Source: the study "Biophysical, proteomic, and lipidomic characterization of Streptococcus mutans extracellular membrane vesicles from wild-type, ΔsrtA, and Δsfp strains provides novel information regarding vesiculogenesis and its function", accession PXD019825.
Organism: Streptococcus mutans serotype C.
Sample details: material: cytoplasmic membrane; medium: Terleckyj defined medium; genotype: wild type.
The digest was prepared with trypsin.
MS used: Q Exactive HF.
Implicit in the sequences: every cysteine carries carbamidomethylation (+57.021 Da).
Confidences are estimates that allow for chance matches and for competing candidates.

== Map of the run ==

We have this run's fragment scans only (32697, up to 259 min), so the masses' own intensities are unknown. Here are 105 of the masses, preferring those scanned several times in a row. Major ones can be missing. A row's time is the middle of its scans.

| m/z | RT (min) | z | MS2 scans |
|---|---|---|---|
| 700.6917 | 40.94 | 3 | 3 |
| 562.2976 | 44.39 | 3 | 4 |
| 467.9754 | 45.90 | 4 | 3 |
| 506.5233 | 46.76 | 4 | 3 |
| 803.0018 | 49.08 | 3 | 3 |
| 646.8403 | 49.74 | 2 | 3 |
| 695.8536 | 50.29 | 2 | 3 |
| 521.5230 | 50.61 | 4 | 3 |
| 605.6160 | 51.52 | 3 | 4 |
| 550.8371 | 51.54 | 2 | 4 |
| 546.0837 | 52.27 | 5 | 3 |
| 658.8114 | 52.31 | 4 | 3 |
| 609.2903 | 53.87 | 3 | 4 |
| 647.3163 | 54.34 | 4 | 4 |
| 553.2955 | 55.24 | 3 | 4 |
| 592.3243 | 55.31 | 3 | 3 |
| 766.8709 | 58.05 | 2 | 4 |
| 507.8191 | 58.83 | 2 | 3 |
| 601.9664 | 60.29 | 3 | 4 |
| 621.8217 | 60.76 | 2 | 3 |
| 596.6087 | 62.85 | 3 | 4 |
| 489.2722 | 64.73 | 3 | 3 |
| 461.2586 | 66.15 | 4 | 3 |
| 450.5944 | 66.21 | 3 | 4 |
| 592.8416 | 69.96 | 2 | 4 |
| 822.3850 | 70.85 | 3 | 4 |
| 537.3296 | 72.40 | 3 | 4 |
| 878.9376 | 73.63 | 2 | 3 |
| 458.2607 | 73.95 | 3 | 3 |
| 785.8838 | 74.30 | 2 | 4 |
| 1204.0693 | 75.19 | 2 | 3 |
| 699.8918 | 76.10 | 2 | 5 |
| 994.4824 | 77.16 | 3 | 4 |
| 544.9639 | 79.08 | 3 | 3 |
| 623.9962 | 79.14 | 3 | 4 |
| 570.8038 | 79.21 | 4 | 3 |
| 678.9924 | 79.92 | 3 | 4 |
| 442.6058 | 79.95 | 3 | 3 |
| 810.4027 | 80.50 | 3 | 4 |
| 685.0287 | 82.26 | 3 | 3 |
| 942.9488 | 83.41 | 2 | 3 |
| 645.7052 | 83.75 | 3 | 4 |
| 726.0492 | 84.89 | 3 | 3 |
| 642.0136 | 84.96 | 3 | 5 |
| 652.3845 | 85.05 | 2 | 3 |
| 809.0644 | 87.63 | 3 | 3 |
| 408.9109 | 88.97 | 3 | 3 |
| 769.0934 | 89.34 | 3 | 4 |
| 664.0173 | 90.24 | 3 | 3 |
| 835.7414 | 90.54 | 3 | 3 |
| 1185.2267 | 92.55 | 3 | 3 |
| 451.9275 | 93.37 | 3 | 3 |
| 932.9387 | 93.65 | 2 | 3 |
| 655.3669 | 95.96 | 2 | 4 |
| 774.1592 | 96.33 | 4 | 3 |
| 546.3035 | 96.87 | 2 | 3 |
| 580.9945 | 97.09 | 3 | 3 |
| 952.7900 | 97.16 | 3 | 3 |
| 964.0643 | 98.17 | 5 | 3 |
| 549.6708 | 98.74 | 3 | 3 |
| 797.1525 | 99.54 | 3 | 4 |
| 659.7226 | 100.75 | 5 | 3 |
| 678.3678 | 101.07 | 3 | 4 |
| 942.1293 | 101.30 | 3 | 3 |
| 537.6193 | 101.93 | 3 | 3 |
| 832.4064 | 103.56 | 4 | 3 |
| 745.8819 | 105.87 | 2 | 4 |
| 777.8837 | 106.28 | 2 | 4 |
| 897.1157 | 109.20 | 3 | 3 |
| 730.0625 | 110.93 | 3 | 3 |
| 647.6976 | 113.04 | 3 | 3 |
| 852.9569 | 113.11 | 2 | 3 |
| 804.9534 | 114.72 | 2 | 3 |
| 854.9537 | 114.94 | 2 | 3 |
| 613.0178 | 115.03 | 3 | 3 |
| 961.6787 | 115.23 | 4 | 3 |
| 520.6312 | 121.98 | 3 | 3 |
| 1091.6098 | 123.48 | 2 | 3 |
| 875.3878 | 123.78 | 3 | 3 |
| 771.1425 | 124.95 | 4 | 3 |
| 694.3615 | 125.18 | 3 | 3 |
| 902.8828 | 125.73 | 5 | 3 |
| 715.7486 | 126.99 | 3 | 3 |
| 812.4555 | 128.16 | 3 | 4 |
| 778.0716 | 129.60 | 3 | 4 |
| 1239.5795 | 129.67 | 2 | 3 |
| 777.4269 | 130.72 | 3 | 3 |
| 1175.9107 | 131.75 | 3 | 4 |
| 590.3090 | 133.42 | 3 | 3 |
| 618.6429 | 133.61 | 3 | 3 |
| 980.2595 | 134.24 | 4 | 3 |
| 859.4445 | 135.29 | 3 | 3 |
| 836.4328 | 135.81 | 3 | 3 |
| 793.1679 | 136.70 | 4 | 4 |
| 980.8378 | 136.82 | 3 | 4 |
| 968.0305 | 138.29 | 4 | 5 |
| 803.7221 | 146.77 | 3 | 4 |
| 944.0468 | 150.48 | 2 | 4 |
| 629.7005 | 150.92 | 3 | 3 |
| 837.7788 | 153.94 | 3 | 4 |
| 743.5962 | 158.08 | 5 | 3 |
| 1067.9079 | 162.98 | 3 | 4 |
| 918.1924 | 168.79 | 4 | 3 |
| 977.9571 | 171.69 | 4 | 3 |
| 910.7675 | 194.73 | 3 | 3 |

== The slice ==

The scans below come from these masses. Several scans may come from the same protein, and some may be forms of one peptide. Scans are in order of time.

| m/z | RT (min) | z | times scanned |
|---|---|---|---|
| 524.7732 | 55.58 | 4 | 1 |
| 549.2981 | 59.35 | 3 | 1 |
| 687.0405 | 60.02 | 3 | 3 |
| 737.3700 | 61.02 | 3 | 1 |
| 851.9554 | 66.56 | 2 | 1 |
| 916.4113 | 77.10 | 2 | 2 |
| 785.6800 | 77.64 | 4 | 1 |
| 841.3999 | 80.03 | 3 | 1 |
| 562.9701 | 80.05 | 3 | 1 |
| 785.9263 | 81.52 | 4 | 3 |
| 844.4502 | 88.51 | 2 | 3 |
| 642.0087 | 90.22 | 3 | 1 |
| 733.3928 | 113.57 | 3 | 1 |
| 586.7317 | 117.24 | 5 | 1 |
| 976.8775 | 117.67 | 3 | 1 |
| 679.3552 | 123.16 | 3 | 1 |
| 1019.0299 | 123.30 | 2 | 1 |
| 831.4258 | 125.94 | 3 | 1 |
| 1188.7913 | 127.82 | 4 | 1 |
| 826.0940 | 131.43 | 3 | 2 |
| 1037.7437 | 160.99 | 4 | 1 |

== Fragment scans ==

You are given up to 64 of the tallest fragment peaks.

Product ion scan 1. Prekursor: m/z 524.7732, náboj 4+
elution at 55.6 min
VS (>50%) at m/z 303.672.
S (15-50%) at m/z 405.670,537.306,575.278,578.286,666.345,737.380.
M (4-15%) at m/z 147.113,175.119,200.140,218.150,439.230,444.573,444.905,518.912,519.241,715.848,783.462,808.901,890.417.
Peptide: SGQVNGVVLEKPIAEGYVAK plus a calcium ion in place of two protons (+37.947 Da), site not determined (0.40); something else (0.60)
Fragment annotation:
147.113,y1
200.140,y2-18
218.150,y2
537.306,y5
575.278,b11(2+)
666.345,y6
737.380,y7
808.901,b16(2+)

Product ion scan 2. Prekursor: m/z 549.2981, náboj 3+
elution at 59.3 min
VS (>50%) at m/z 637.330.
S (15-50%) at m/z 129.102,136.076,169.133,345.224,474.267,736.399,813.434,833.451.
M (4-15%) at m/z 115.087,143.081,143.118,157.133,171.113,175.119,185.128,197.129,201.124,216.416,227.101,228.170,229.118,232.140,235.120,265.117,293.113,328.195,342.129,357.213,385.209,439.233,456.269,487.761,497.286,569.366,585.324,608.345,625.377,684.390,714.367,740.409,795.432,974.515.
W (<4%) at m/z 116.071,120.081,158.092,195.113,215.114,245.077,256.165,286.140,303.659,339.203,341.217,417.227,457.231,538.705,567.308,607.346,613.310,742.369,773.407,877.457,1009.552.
Peptide: VKEVLDEPVYELGR (0.98)
Fragment annotation:
136.076,imm Y
143.118,internal LG-28
158.092,y1-17
169.133,internal PV-28
171.113,internal LG
175.119,y1
197.129,internal PV
201.124,internal EV-28
215.114,y2-17
227.101,internal EP
228.170,b2
229.118,internal EV
232.140,y2
245.077,internal DE
265.117,internal YE-28
293.113,internal YE
328.195,y3-17
339.203,b3-18
342.129,internal DEP
345.224,y3
357.213,b3
417.227,y7(2+)
457.231,internal EVLD
474.267,y4
569.366,b5
637.330,y5
684.390,b6
736.399,y6
795.432,b7-18
813.434,b7
833.451,y7
1009.552,b9

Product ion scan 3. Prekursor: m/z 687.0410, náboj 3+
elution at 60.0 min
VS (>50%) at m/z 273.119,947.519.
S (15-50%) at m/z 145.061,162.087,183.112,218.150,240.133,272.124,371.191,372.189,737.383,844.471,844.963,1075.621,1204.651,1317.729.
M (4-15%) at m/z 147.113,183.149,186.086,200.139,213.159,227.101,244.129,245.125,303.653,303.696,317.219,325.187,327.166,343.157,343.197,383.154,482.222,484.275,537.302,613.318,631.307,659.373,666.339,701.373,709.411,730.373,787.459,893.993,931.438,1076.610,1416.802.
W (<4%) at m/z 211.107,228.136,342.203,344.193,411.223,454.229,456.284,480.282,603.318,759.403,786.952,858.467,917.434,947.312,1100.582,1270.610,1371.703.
Peptide: SGQVN[+0.9840]GVVLEKPIAEGYVAK (0.98)
Fragment annotation:
145.061,b2
147.113,y1
186.086,internal GQ
200.139,y2-18
213.159,internal VL
218.150,y2
228.136,internal QV
245.125,a3
272.124,internal VN[+0.9840]G
273.119,b3
317.219,y3
342.203,internal VLE
344.193,a4
371.191,internal VN[+0.9840]GV
372.189,b4
411.223,internal PIAE
480.282,y4
537.302,y5
631.307,internal PIAEGY
659.373,y12(2+)
666.339,y6
737.383,y7
786.952,y15(2+)
787.459,y15(2+) 13C
844.471,y16(2+)
893.993,y17(2+)
947.519,y9
1075.621,y10
1204.651,y11
1317.729,y12
1416.802,y13

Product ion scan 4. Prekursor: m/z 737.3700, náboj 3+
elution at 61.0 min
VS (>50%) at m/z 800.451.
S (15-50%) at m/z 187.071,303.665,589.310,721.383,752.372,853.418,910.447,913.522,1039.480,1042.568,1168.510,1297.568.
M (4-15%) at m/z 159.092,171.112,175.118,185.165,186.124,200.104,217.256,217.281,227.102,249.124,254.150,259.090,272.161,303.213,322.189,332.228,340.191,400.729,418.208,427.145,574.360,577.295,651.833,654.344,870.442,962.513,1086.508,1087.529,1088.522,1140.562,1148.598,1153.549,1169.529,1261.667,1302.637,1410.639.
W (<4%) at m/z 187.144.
Peptide: RVFADYTGEEELPELEGKK (0.99)
Fragment annotation:
186.124,internal GK
187.071,internal AD
227.102,internal PE
259.090,internal EE
332.228,y3
400.729,y7(2+)
418.208,b7-18(2+)
574.360,y5
589.310,b5
654.344,internal PELEGK
752.372,b6
800.451,y7
853.418,b7
910.447,b8
913.522,y8
1039.480,b9
1042.568,y9
1168.510,b10
1297.568,b11
1410.639,b12

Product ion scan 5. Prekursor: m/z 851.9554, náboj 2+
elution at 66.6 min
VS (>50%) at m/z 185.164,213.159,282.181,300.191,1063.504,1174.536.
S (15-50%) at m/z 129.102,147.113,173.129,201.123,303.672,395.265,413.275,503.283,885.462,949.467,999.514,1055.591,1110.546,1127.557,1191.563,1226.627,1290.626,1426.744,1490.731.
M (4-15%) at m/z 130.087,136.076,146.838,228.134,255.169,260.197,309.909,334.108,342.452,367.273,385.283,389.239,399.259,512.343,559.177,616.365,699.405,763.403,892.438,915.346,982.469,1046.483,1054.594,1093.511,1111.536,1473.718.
Peptide: IVSLVQNGEM[+15.9949]INELK (0.99)
Fragment annotation:
129.102,y1-18
130.087,y1-17
147.113,y1
173.129,internal SL-28
185.164,a2
201.123,internal SL
213.159,b2
228.134,internal VQ
260.197,y2
282.181,b3-18
300.191,b3
334.108,internal GEM[+15.9949]
385.283,a4
389.239,y3
395.265,b4-18
399.259,internal VSLV
413.275,b4
503.283,y4
512.343,b5
616.365,y5
699.405,y6-64
763.403,y6
885.462,y8-64
892.438,y7
949.467,y8
999.514,y9-64
1046.483,y9-17
1063.504,y9
1174.536,y10-17
1191.563,y10
1226.627,y11-64
1290.626,y11
1426.744,y13-64
1473.718,y13-17
1490.731,y13

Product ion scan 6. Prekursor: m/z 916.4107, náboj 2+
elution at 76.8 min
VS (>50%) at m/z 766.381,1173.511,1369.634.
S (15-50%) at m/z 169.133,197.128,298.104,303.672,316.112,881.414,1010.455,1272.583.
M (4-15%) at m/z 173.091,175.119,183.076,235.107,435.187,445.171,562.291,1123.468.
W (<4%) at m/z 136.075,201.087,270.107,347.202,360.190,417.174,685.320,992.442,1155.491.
Peptide: not identified

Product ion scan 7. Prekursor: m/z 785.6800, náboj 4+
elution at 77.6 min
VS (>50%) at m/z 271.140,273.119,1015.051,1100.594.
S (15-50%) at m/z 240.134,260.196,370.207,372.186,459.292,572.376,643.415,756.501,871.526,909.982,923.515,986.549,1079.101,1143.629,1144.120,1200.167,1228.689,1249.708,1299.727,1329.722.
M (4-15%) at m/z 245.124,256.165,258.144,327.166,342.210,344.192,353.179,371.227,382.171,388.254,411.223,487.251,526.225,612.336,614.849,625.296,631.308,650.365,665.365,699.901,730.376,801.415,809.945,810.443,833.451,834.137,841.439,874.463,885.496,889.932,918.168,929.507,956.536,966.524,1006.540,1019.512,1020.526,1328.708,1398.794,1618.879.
Peptide: SGQVNGVVLEKPIAEGYVAKNDDLAIAQIK (0.99)
Fragment annotation:
240.134,internal EK-18
245.124,a3
256.165,internal GVV
258.144,internal EK
260.196,y2
271.140,internal VNG
273.119,b3
344.192,a4
370.207,internal VNGV
371.227,y3-17
372.186,b4
388.254,y3
411.223,internal PIAE
459.292,y4
526.225,b6-17
572.376,y5
614.849,y11(2+)
625.296,b7-17
631.308,internal PIAEGY
643.415,y6
650.365,y12(2+)
699.901,y13(2+)
756.501,y7
809.945,y15(2+)
810.443,y15(2+) 13C
871.526,y8
874.463,y16(2+)
885.496,y25(3+)
909.982,y17(2+)
923.515,y26(3+)
956.536,y27(3+)
966.524,y18(2+)
986.549,y9
1006.540,y19-17(2+)
1015.051,y19(2+)
1079.101,y20(2+)
1100.594,y10
1143.629,y21(2+)
1200.167,y22(2+)
1228.689,y11
1249.708,y23(2+)
1299.727,y12
1398.794,y13
1618.879,y15

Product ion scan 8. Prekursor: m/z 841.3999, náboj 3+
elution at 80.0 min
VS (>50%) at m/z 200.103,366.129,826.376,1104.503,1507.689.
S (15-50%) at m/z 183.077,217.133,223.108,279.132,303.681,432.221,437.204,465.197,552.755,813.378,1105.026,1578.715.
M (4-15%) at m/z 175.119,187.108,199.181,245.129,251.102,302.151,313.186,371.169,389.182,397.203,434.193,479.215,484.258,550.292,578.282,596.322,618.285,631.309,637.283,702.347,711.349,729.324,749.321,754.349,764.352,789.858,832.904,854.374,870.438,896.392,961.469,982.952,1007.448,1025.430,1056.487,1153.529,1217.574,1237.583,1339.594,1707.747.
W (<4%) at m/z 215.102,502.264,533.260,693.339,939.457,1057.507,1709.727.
Peptide: no peptide assigned
Seems to contain ions of: AQIPFGSIEAPAGEKEFMADQER/3 at m/z 841.07, with y1 175.119, b2 200.103, b3 313.186, y3 432.221, y5 618.285, y6 749.321, y7 896.392, y8 1025.430, y9 1153.529, y11 1339.594, y13 1507.689, y14 1578.715

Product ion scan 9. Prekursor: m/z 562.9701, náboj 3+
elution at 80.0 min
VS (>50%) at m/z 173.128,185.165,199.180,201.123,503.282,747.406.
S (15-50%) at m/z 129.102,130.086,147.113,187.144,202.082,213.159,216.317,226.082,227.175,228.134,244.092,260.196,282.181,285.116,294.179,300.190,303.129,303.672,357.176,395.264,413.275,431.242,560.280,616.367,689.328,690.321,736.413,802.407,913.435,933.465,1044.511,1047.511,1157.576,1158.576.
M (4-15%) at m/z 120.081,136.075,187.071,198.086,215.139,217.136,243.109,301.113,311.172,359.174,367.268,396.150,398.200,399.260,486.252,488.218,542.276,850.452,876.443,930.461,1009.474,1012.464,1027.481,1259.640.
Relative to scan 5, the neutral mass is about 16.01 Da lighter. Recurring here: that scan's b2, b3, b4, y1, y2, y4 and y5. Moved by the same mass: that scan's y6 to 747.406, y7 to 876.443, y8 to 933.465, y9 to 1047.511.
Peptide: IVSLVQNGEMINELK (0.90)
Fragment annotation:
129.102,y1-18
130.086,y1-17
147.113,y1
185.165,a2
213.159,b2
260.196,y2
282.181,b3-18
300.190,b3
301.113,internal NGE
357.176,internal INE
359.174,internal MIN
395.264,b4-18
399.260,internal VSLV
413.275,b4
486.252,y4-17
488.218,internal EMIN
503.282,y4
616.367,y5
747.406,y6
876.443,y7
933.465,y8
1047.511,y9
Likely also present: LLSNTLNQLEEHFK/3 at m/z 562.63, with b2 227.175, y2 294.179, y3 431.242, y4 560.280, y5 689.328, y6 802.407, y7 930.461, y8 1044.511

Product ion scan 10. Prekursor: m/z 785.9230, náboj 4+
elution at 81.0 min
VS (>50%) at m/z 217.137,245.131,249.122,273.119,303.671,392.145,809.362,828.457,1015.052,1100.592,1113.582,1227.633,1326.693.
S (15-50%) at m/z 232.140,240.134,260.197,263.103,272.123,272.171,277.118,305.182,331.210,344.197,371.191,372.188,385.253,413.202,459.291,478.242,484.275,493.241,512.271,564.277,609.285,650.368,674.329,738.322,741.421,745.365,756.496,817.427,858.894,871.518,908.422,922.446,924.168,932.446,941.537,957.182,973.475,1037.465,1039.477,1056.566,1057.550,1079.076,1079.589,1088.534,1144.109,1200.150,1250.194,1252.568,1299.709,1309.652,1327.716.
Peptide: SGQVN[+0.9840]GVVLEKPIAEGYVAKNDDLAIAQIK (0.50); something else (0.50)
Fragment annotation:
260.197,y2
273.119,b3
372.188,b4
459.291,y4
650.368,y12(2+)
756.496,y7
871.518,y8
1015.052,y19(2+)
1100.592,y10
1200.150,y22(2+)
1299.709,y12
1327.716,y25(2+)

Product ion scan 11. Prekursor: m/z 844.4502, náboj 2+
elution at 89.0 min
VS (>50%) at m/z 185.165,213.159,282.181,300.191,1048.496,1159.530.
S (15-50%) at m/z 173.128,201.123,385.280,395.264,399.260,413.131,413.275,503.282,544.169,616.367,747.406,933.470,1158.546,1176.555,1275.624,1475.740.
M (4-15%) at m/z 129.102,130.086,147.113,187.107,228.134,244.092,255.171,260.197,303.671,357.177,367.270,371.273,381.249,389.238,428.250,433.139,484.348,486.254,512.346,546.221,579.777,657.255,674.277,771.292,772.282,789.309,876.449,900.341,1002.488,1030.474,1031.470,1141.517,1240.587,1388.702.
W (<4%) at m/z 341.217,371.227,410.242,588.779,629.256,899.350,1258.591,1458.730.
Against scan 9, the neutral mass is about 1.00 Da heavier. Recurring here: that scan's b4, y1, y2, y4, y5, y6, y7 and y8. Moved by the same mass: that scan's y9 to 1048.496.
Peptide: IVSLVQN[+0.9840]GEMINELK (0.99)
Fragment annotation:
129.102,y1-18
130.086,y1-17
147.113,y1
173.128,internal SL-28
185.165,a2
187.107,internal VS
201.123,internal SL
213.159,b2
228.134,internal VQ
244.092,internal QN[+0.9840]
260.197,y2
282.181,b3-18
300.191,b3
341.217,internal LVQ
357.177,internal INE
371.227,y3-18
385.280,a4
389.238,y3
395.264,b4-18
399.260,internal VSLV
413.275,b4
428.250,internal SLVQ
433.139,internal N[+0.9840]GEM
484.348,a5
486.254,y4-17
503.282,y4
512.346,b5
579.777,y10-18(2+)
588.779,y10(2+)
616.367,y5
747.406,y6
876.449,y7
933.470,y8
1031.470,y9-17
1048.496,y9
1158.546,y10-18
1159.530,y10-17
1176.555,y10
1258.591,y11-17
1275.624,y11
1388.702,y12
1475.740,y13

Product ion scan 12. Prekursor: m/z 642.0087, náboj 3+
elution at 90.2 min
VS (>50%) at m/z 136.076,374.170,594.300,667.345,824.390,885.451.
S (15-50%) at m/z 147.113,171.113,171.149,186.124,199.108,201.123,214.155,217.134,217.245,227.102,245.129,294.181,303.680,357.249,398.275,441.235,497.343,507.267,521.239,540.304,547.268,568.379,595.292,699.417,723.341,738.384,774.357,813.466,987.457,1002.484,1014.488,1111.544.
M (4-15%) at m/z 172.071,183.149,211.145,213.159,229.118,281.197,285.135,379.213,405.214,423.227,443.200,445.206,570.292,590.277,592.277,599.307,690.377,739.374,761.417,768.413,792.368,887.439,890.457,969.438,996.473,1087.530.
Peptide: GKIVVAMNPEFAPFEFK (0.99)
Fragment annotation:
147.113,y1
186.124,b2
281.197,b3-18
294.181,y2
374.170,internal PEF
398.275,b4
405.214,y3-18
423.227,y3
445.206,internal PEFA
497.343,b5
521.239,internal PFEF
547.268,y9-18(2+)
568.379,b6
570.292,y4
667.345,y5
699.417,b7
738.384,y6
813.466,b8
885.451,y7
996.473,y8-18
1014.488,y8
1111.544,y9
Likely also present: GNPTLEVEVYTESGAFGR/3 at m/z 642.65, with b2 172.071, y5 507.267, y6 594.300, y7 723.341, y8 824.390, y9 987.457

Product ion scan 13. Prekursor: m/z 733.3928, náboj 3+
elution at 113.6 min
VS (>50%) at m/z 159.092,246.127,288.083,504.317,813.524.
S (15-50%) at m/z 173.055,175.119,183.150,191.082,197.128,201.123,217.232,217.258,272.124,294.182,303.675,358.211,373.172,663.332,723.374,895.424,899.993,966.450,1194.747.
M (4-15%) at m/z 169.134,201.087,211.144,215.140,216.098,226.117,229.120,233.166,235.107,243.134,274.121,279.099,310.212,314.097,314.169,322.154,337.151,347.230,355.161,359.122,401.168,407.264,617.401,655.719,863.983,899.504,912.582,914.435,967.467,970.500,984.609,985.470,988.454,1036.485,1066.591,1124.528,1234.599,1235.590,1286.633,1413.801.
Peptide: GDDLAAEIEEDKVPVLPIFK (0.99)
Fragment annotation:
173.055,b2
272.124,internal AAE
288.083,b3
294.182,y2
310.212,internal PVL
314.169,internal AEI
358.211,internal PIF
373.172,a4
401.168,b4
407.264,y3
504.317,y4
617.401,y5
813.524,y7
863.983,y15(2+)
899.504,y16(2+)
912.582,y8
1413.801,y12

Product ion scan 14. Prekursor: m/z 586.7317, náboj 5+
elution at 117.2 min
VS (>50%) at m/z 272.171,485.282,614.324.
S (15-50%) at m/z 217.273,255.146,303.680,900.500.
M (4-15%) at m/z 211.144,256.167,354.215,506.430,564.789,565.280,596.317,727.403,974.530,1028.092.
Peptide: AALPLIKEELVNGIAHITGGGFIENVPR via the M+1 peak (0.50); AALPLIKEELVN[+0.9840]GIAHITGGGFIENVPR (0.10); something else (0.40)
The extra dalton could be deamidation or an isotope peak.
Fragment annotation for the leading candidate:
211.144,internal LP
255.146,y2-17
256.167,b3
272.171,y2
354.215,y3-17
485.282,y4
564.789,y11-18(2+)
565.280,y11-17(2+)
596.317,y5-18
614.324,y5
727.403,y6
1028.092,b21(2+)

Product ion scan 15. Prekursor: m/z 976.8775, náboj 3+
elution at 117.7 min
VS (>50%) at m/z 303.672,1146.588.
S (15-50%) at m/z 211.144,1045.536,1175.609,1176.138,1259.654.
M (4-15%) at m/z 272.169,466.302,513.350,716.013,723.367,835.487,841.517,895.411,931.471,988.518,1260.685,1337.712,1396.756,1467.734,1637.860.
Peptide: AALPLIKEELVNGIAHITGGGFIENVPR (0.90)
Fragment annotation:
211.144,internal LP
272.169,y2
466.302,b5
835.487,b16(2+)
988.518,y9
1045.536,y10
1146.588,y11
1175.609,y22(2+)
1259.654,y12
1396.756,y13
1637.860,y16

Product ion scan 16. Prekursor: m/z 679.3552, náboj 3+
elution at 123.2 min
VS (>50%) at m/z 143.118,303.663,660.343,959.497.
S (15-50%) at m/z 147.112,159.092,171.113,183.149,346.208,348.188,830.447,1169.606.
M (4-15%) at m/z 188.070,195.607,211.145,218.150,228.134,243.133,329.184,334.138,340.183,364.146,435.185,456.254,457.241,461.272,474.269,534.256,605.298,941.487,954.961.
Peptide: AVTDFAVYPLEGLWQQAK (0.99)
Fragment annotation:
143.118,a2
147.112,y1
159.092,imm W
171.113,b2
183.149,internal PL-28
211.145,internal PL
218.150,y2
243.133,internal LE
329.184,y3-17
334.138,internal DFA
346.208,y3
435.185,internal TDFA
456.254,y4-18
457.241,y4-17
474.269,y4
534.256,b5
605.298,b6
660.343,y5
830.447,y7
941.487,y8-18
959.497,y8

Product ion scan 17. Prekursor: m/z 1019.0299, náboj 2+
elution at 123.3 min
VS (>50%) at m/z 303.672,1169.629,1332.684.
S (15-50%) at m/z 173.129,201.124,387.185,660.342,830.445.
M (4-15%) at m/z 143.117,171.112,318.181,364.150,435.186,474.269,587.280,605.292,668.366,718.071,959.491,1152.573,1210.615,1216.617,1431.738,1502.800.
Peptide: AVTDFAVYPLEGLWQQAK via the M+1 peak (0.99)
Fragment annotation:
143.117,a2
171.112,b2
201.124,y2-17
318.181,internal FAV
364.150,internal TDF
387.185,b4
435.186,internal TDFA
474.269,y4
587.280,b6-18
605.292,b6
660.342,y5
830.445,y7
959.491,y8
1169.629,y10
1332.684,y11
1431.738,y12
1502.800,y13

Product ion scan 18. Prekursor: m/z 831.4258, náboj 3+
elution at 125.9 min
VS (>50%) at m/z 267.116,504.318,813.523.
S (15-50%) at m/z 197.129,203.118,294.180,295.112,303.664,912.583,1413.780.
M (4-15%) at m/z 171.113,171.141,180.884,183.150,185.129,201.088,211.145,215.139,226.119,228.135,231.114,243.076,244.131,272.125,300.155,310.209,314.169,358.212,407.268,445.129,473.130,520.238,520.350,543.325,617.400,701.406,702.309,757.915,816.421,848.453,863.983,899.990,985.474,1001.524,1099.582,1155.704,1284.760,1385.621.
Compared with scan 13, this peptide measures about 294.10 Da heavier. The peaks in common include scan 13's y2, y3, y4, y5, y7, y8, y12 and y15(2+).
Peptide: M[+15.9949]FGDDLAAEIEEDKVPVLPIFK (0.99)
Fragment annotation:
183.150,internal LP-28
185.129,internal LA
197.129,internal VP
201.088,internal AE
211.145,internal LP
231.114,b2-64
267.116,a2
272.125,internal AAE
294.180,y2
295.112,b2
300.155,internal DLA
310.209,internal PVL
314.169,internal AEI
358.212,internal PIF
407.268,y3
504.318,y4
520.350,internal PVLPI
617.400,y5
702.309,b7-64
813.523,y7
863.983,y15(2+)
912.583,y8
1099.582,y20(2+)
1155.704,y10
1284.760,y11
1413.780,y12

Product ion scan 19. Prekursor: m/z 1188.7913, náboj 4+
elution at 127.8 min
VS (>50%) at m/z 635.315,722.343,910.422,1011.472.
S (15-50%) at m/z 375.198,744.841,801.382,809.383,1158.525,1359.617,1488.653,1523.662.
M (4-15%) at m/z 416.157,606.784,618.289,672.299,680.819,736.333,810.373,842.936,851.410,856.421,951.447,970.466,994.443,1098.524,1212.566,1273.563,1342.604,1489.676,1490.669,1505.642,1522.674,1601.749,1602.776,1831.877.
Peptide: unassigned

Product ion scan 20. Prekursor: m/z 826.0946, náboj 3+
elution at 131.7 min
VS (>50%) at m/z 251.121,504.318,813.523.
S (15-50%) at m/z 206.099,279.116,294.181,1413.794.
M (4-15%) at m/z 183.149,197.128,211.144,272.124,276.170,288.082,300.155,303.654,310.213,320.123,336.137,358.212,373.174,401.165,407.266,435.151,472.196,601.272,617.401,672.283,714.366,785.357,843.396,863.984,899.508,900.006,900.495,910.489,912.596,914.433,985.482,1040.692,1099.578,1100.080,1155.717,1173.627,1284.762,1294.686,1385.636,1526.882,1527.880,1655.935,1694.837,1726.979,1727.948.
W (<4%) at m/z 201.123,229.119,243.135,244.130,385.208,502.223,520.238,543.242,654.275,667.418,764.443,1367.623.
Compared with scan 18, this peptide measures about 15.99 Da lighter. Shared peaks include scan 18's y5, y7, y8, y10, y11, y12, y15(2+) and y20(2+). Moved by the same mass: scan 18's b2 to 279.116.
Peptide: MFGDDLAAEIEEDKVPVLPIFK (0.99)
Fragment annotation:
183.149,internal LP-28
197.128,internal VP
201.123,internal DL-28
211.144,internal LP
229.119,internal DL
243.135,internal EI
244.130,internal DK
251.121,a2
272.124,internal AAE
276.170,y2-18
279.116,b2
288.082,internal GDD
294.181,y2
300.155,internal DLA
310.213,internal PVL
320.123,internal FGD
336.137,b3
358.212,internal PIF
373.174,internal EDK
385.208,internal LAAE
401.165,internal GDDL
407.266,y3
435.151,internal FGDD
504.318,y4
617.401,y5
667.418,internal PVLPIF
813.523,y7
863.984,y15(2+)
899.508,y16(2+)
900.006,y16(2+) 13C
912.596,y8
1040.692,y9
1099.578,y20(2+)
1100.080,y20(2+) 13C
1155.717,y10
1284.762,y11
1413.794,y12
1526.882,y13
1527.880,y13 13C
1655.935,y14
1726.979,y15

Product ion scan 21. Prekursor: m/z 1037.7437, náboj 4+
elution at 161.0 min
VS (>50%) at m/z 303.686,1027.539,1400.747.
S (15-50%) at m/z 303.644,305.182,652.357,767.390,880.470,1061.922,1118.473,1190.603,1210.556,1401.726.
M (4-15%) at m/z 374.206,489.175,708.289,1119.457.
Peptide: YDKHDTIGQDCVAMCVNDIIAAGAEPLYFLDYIATGK (0.90)
Fragment annotation:
305.182,y3
374.206,internal PLY
489.175,internal CVND
652.357,y6
708.289,b18(3+)
767.390,y7
880.470,y8
1027.539,y9
1061.922,b18(2+)
1118.473,b19(2+)
1190.603,y10
1210.556,b21(2+)
1400.747,y12

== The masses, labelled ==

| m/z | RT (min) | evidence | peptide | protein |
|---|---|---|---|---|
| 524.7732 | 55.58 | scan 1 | SGQVNGVVLEKPIAEGYVAK and a calcium ion in place of two protons (+37.947 Da), position not fixed by the fragments (only a guess) | Transporter substrate-binding domain-containing protein (A0AAX1K4K2), if the peptide is right |
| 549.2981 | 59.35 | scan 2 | VKEVLDEPVYELGR | purM |
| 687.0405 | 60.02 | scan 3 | SGQVN[+0.9840]GVVLEKPIAEGYVAK | Transporter substrate-binding domain-containing protein (A0AAX1K4K2) |
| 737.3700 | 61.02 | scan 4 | RVFADYTGEEELPELEGKK | purM |
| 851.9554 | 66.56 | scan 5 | IVSLVQNGEM[+15.9949]INELK | Transporter substrate-binding domain-containing protein (A0AAX1K4K2) |
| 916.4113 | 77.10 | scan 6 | unassigned | - |
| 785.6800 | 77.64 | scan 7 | SGQVNGVVLEKPIAEGYVAKNDDLAIAQIK | Transporter substrate-binding domain-containing protein (A0AAX1K4K2) |
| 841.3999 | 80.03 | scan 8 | unassigned | - |
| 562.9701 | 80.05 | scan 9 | IVSLVQNGEMINELK | Transporter substrate-binding domain-containing protein (A0AAX1K4K2) |
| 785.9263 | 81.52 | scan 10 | SGQVN[+0.9840]GVVLEKPIAEGYVAKNDDLAIAQIK (only a guess) | Transporter substrate-binding domain-containing protein (A0AAX1K4K2), if the peptide is right |
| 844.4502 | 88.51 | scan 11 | IVSLVQN[+0.9840]GEMINELK | Transporter substrate-binding domain-containing protein (A0AAX1K4K2) |
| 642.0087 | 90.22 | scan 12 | GKIVVAMNPEFAPFEFK | Transporter substrate-binding domain-containing protein (A0AAX1K4K2) |
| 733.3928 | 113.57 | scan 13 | GDDLAAEIEEDKVPVLPIFK | purM |
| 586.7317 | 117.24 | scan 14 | AALPLIKEELVNGIAHITGGGFIENVPR via the M+1 peak (only a guess) | purM, if the peptide is right |
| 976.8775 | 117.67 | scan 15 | AALPLIKEELVNGIAHITGGGFIENVPR | purM |
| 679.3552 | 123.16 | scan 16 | AVTDFAVYPLEGLWQQAK | GyrI-like small molecule binding domain-containing protein (Q8DT94) |
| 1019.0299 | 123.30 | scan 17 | AVTDFAVYPLEGLWQQAK via the M+1 peak | GyrI-like small molecule binding domain-containing protein (Q8DT94) |
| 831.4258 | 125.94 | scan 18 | M[+15.9949]FGDDLAAEIEEDKVPVLPIFK | purM |
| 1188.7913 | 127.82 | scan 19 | unassigned | - |
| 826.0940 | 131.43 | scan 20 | MFGDDLAAEIEEDKVPVLPIFK | purM |
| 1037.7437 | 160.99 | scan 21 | YDKHDTIGQDCVAMCVNDIIAAGAEPLYFLDYIATGK | purM (or a close relative) |

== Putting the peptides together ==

- Scans 2, 4, 13, 15, 18, 20 and 21: 6 peptides of Phosphoribosylformylglycinamidine cyclo-ligase (purM, Q8DWL1). These scans cover residues 76-112, 198-216, 231-280 and 315-328 of its 340 residues. 1 of the peptides could also come from a close relative. Scan 14 may belong here too.
- Scans 3, 5, 7, 9, 11 and 12: 4 peptides of Transporter substrate-binding domain-containing protein (IGS65_004050, A0AAX1K4K2). These scans cover residues 39-55 and 174-218 of its 271 residues. Scans 1 and 10 may belong here too.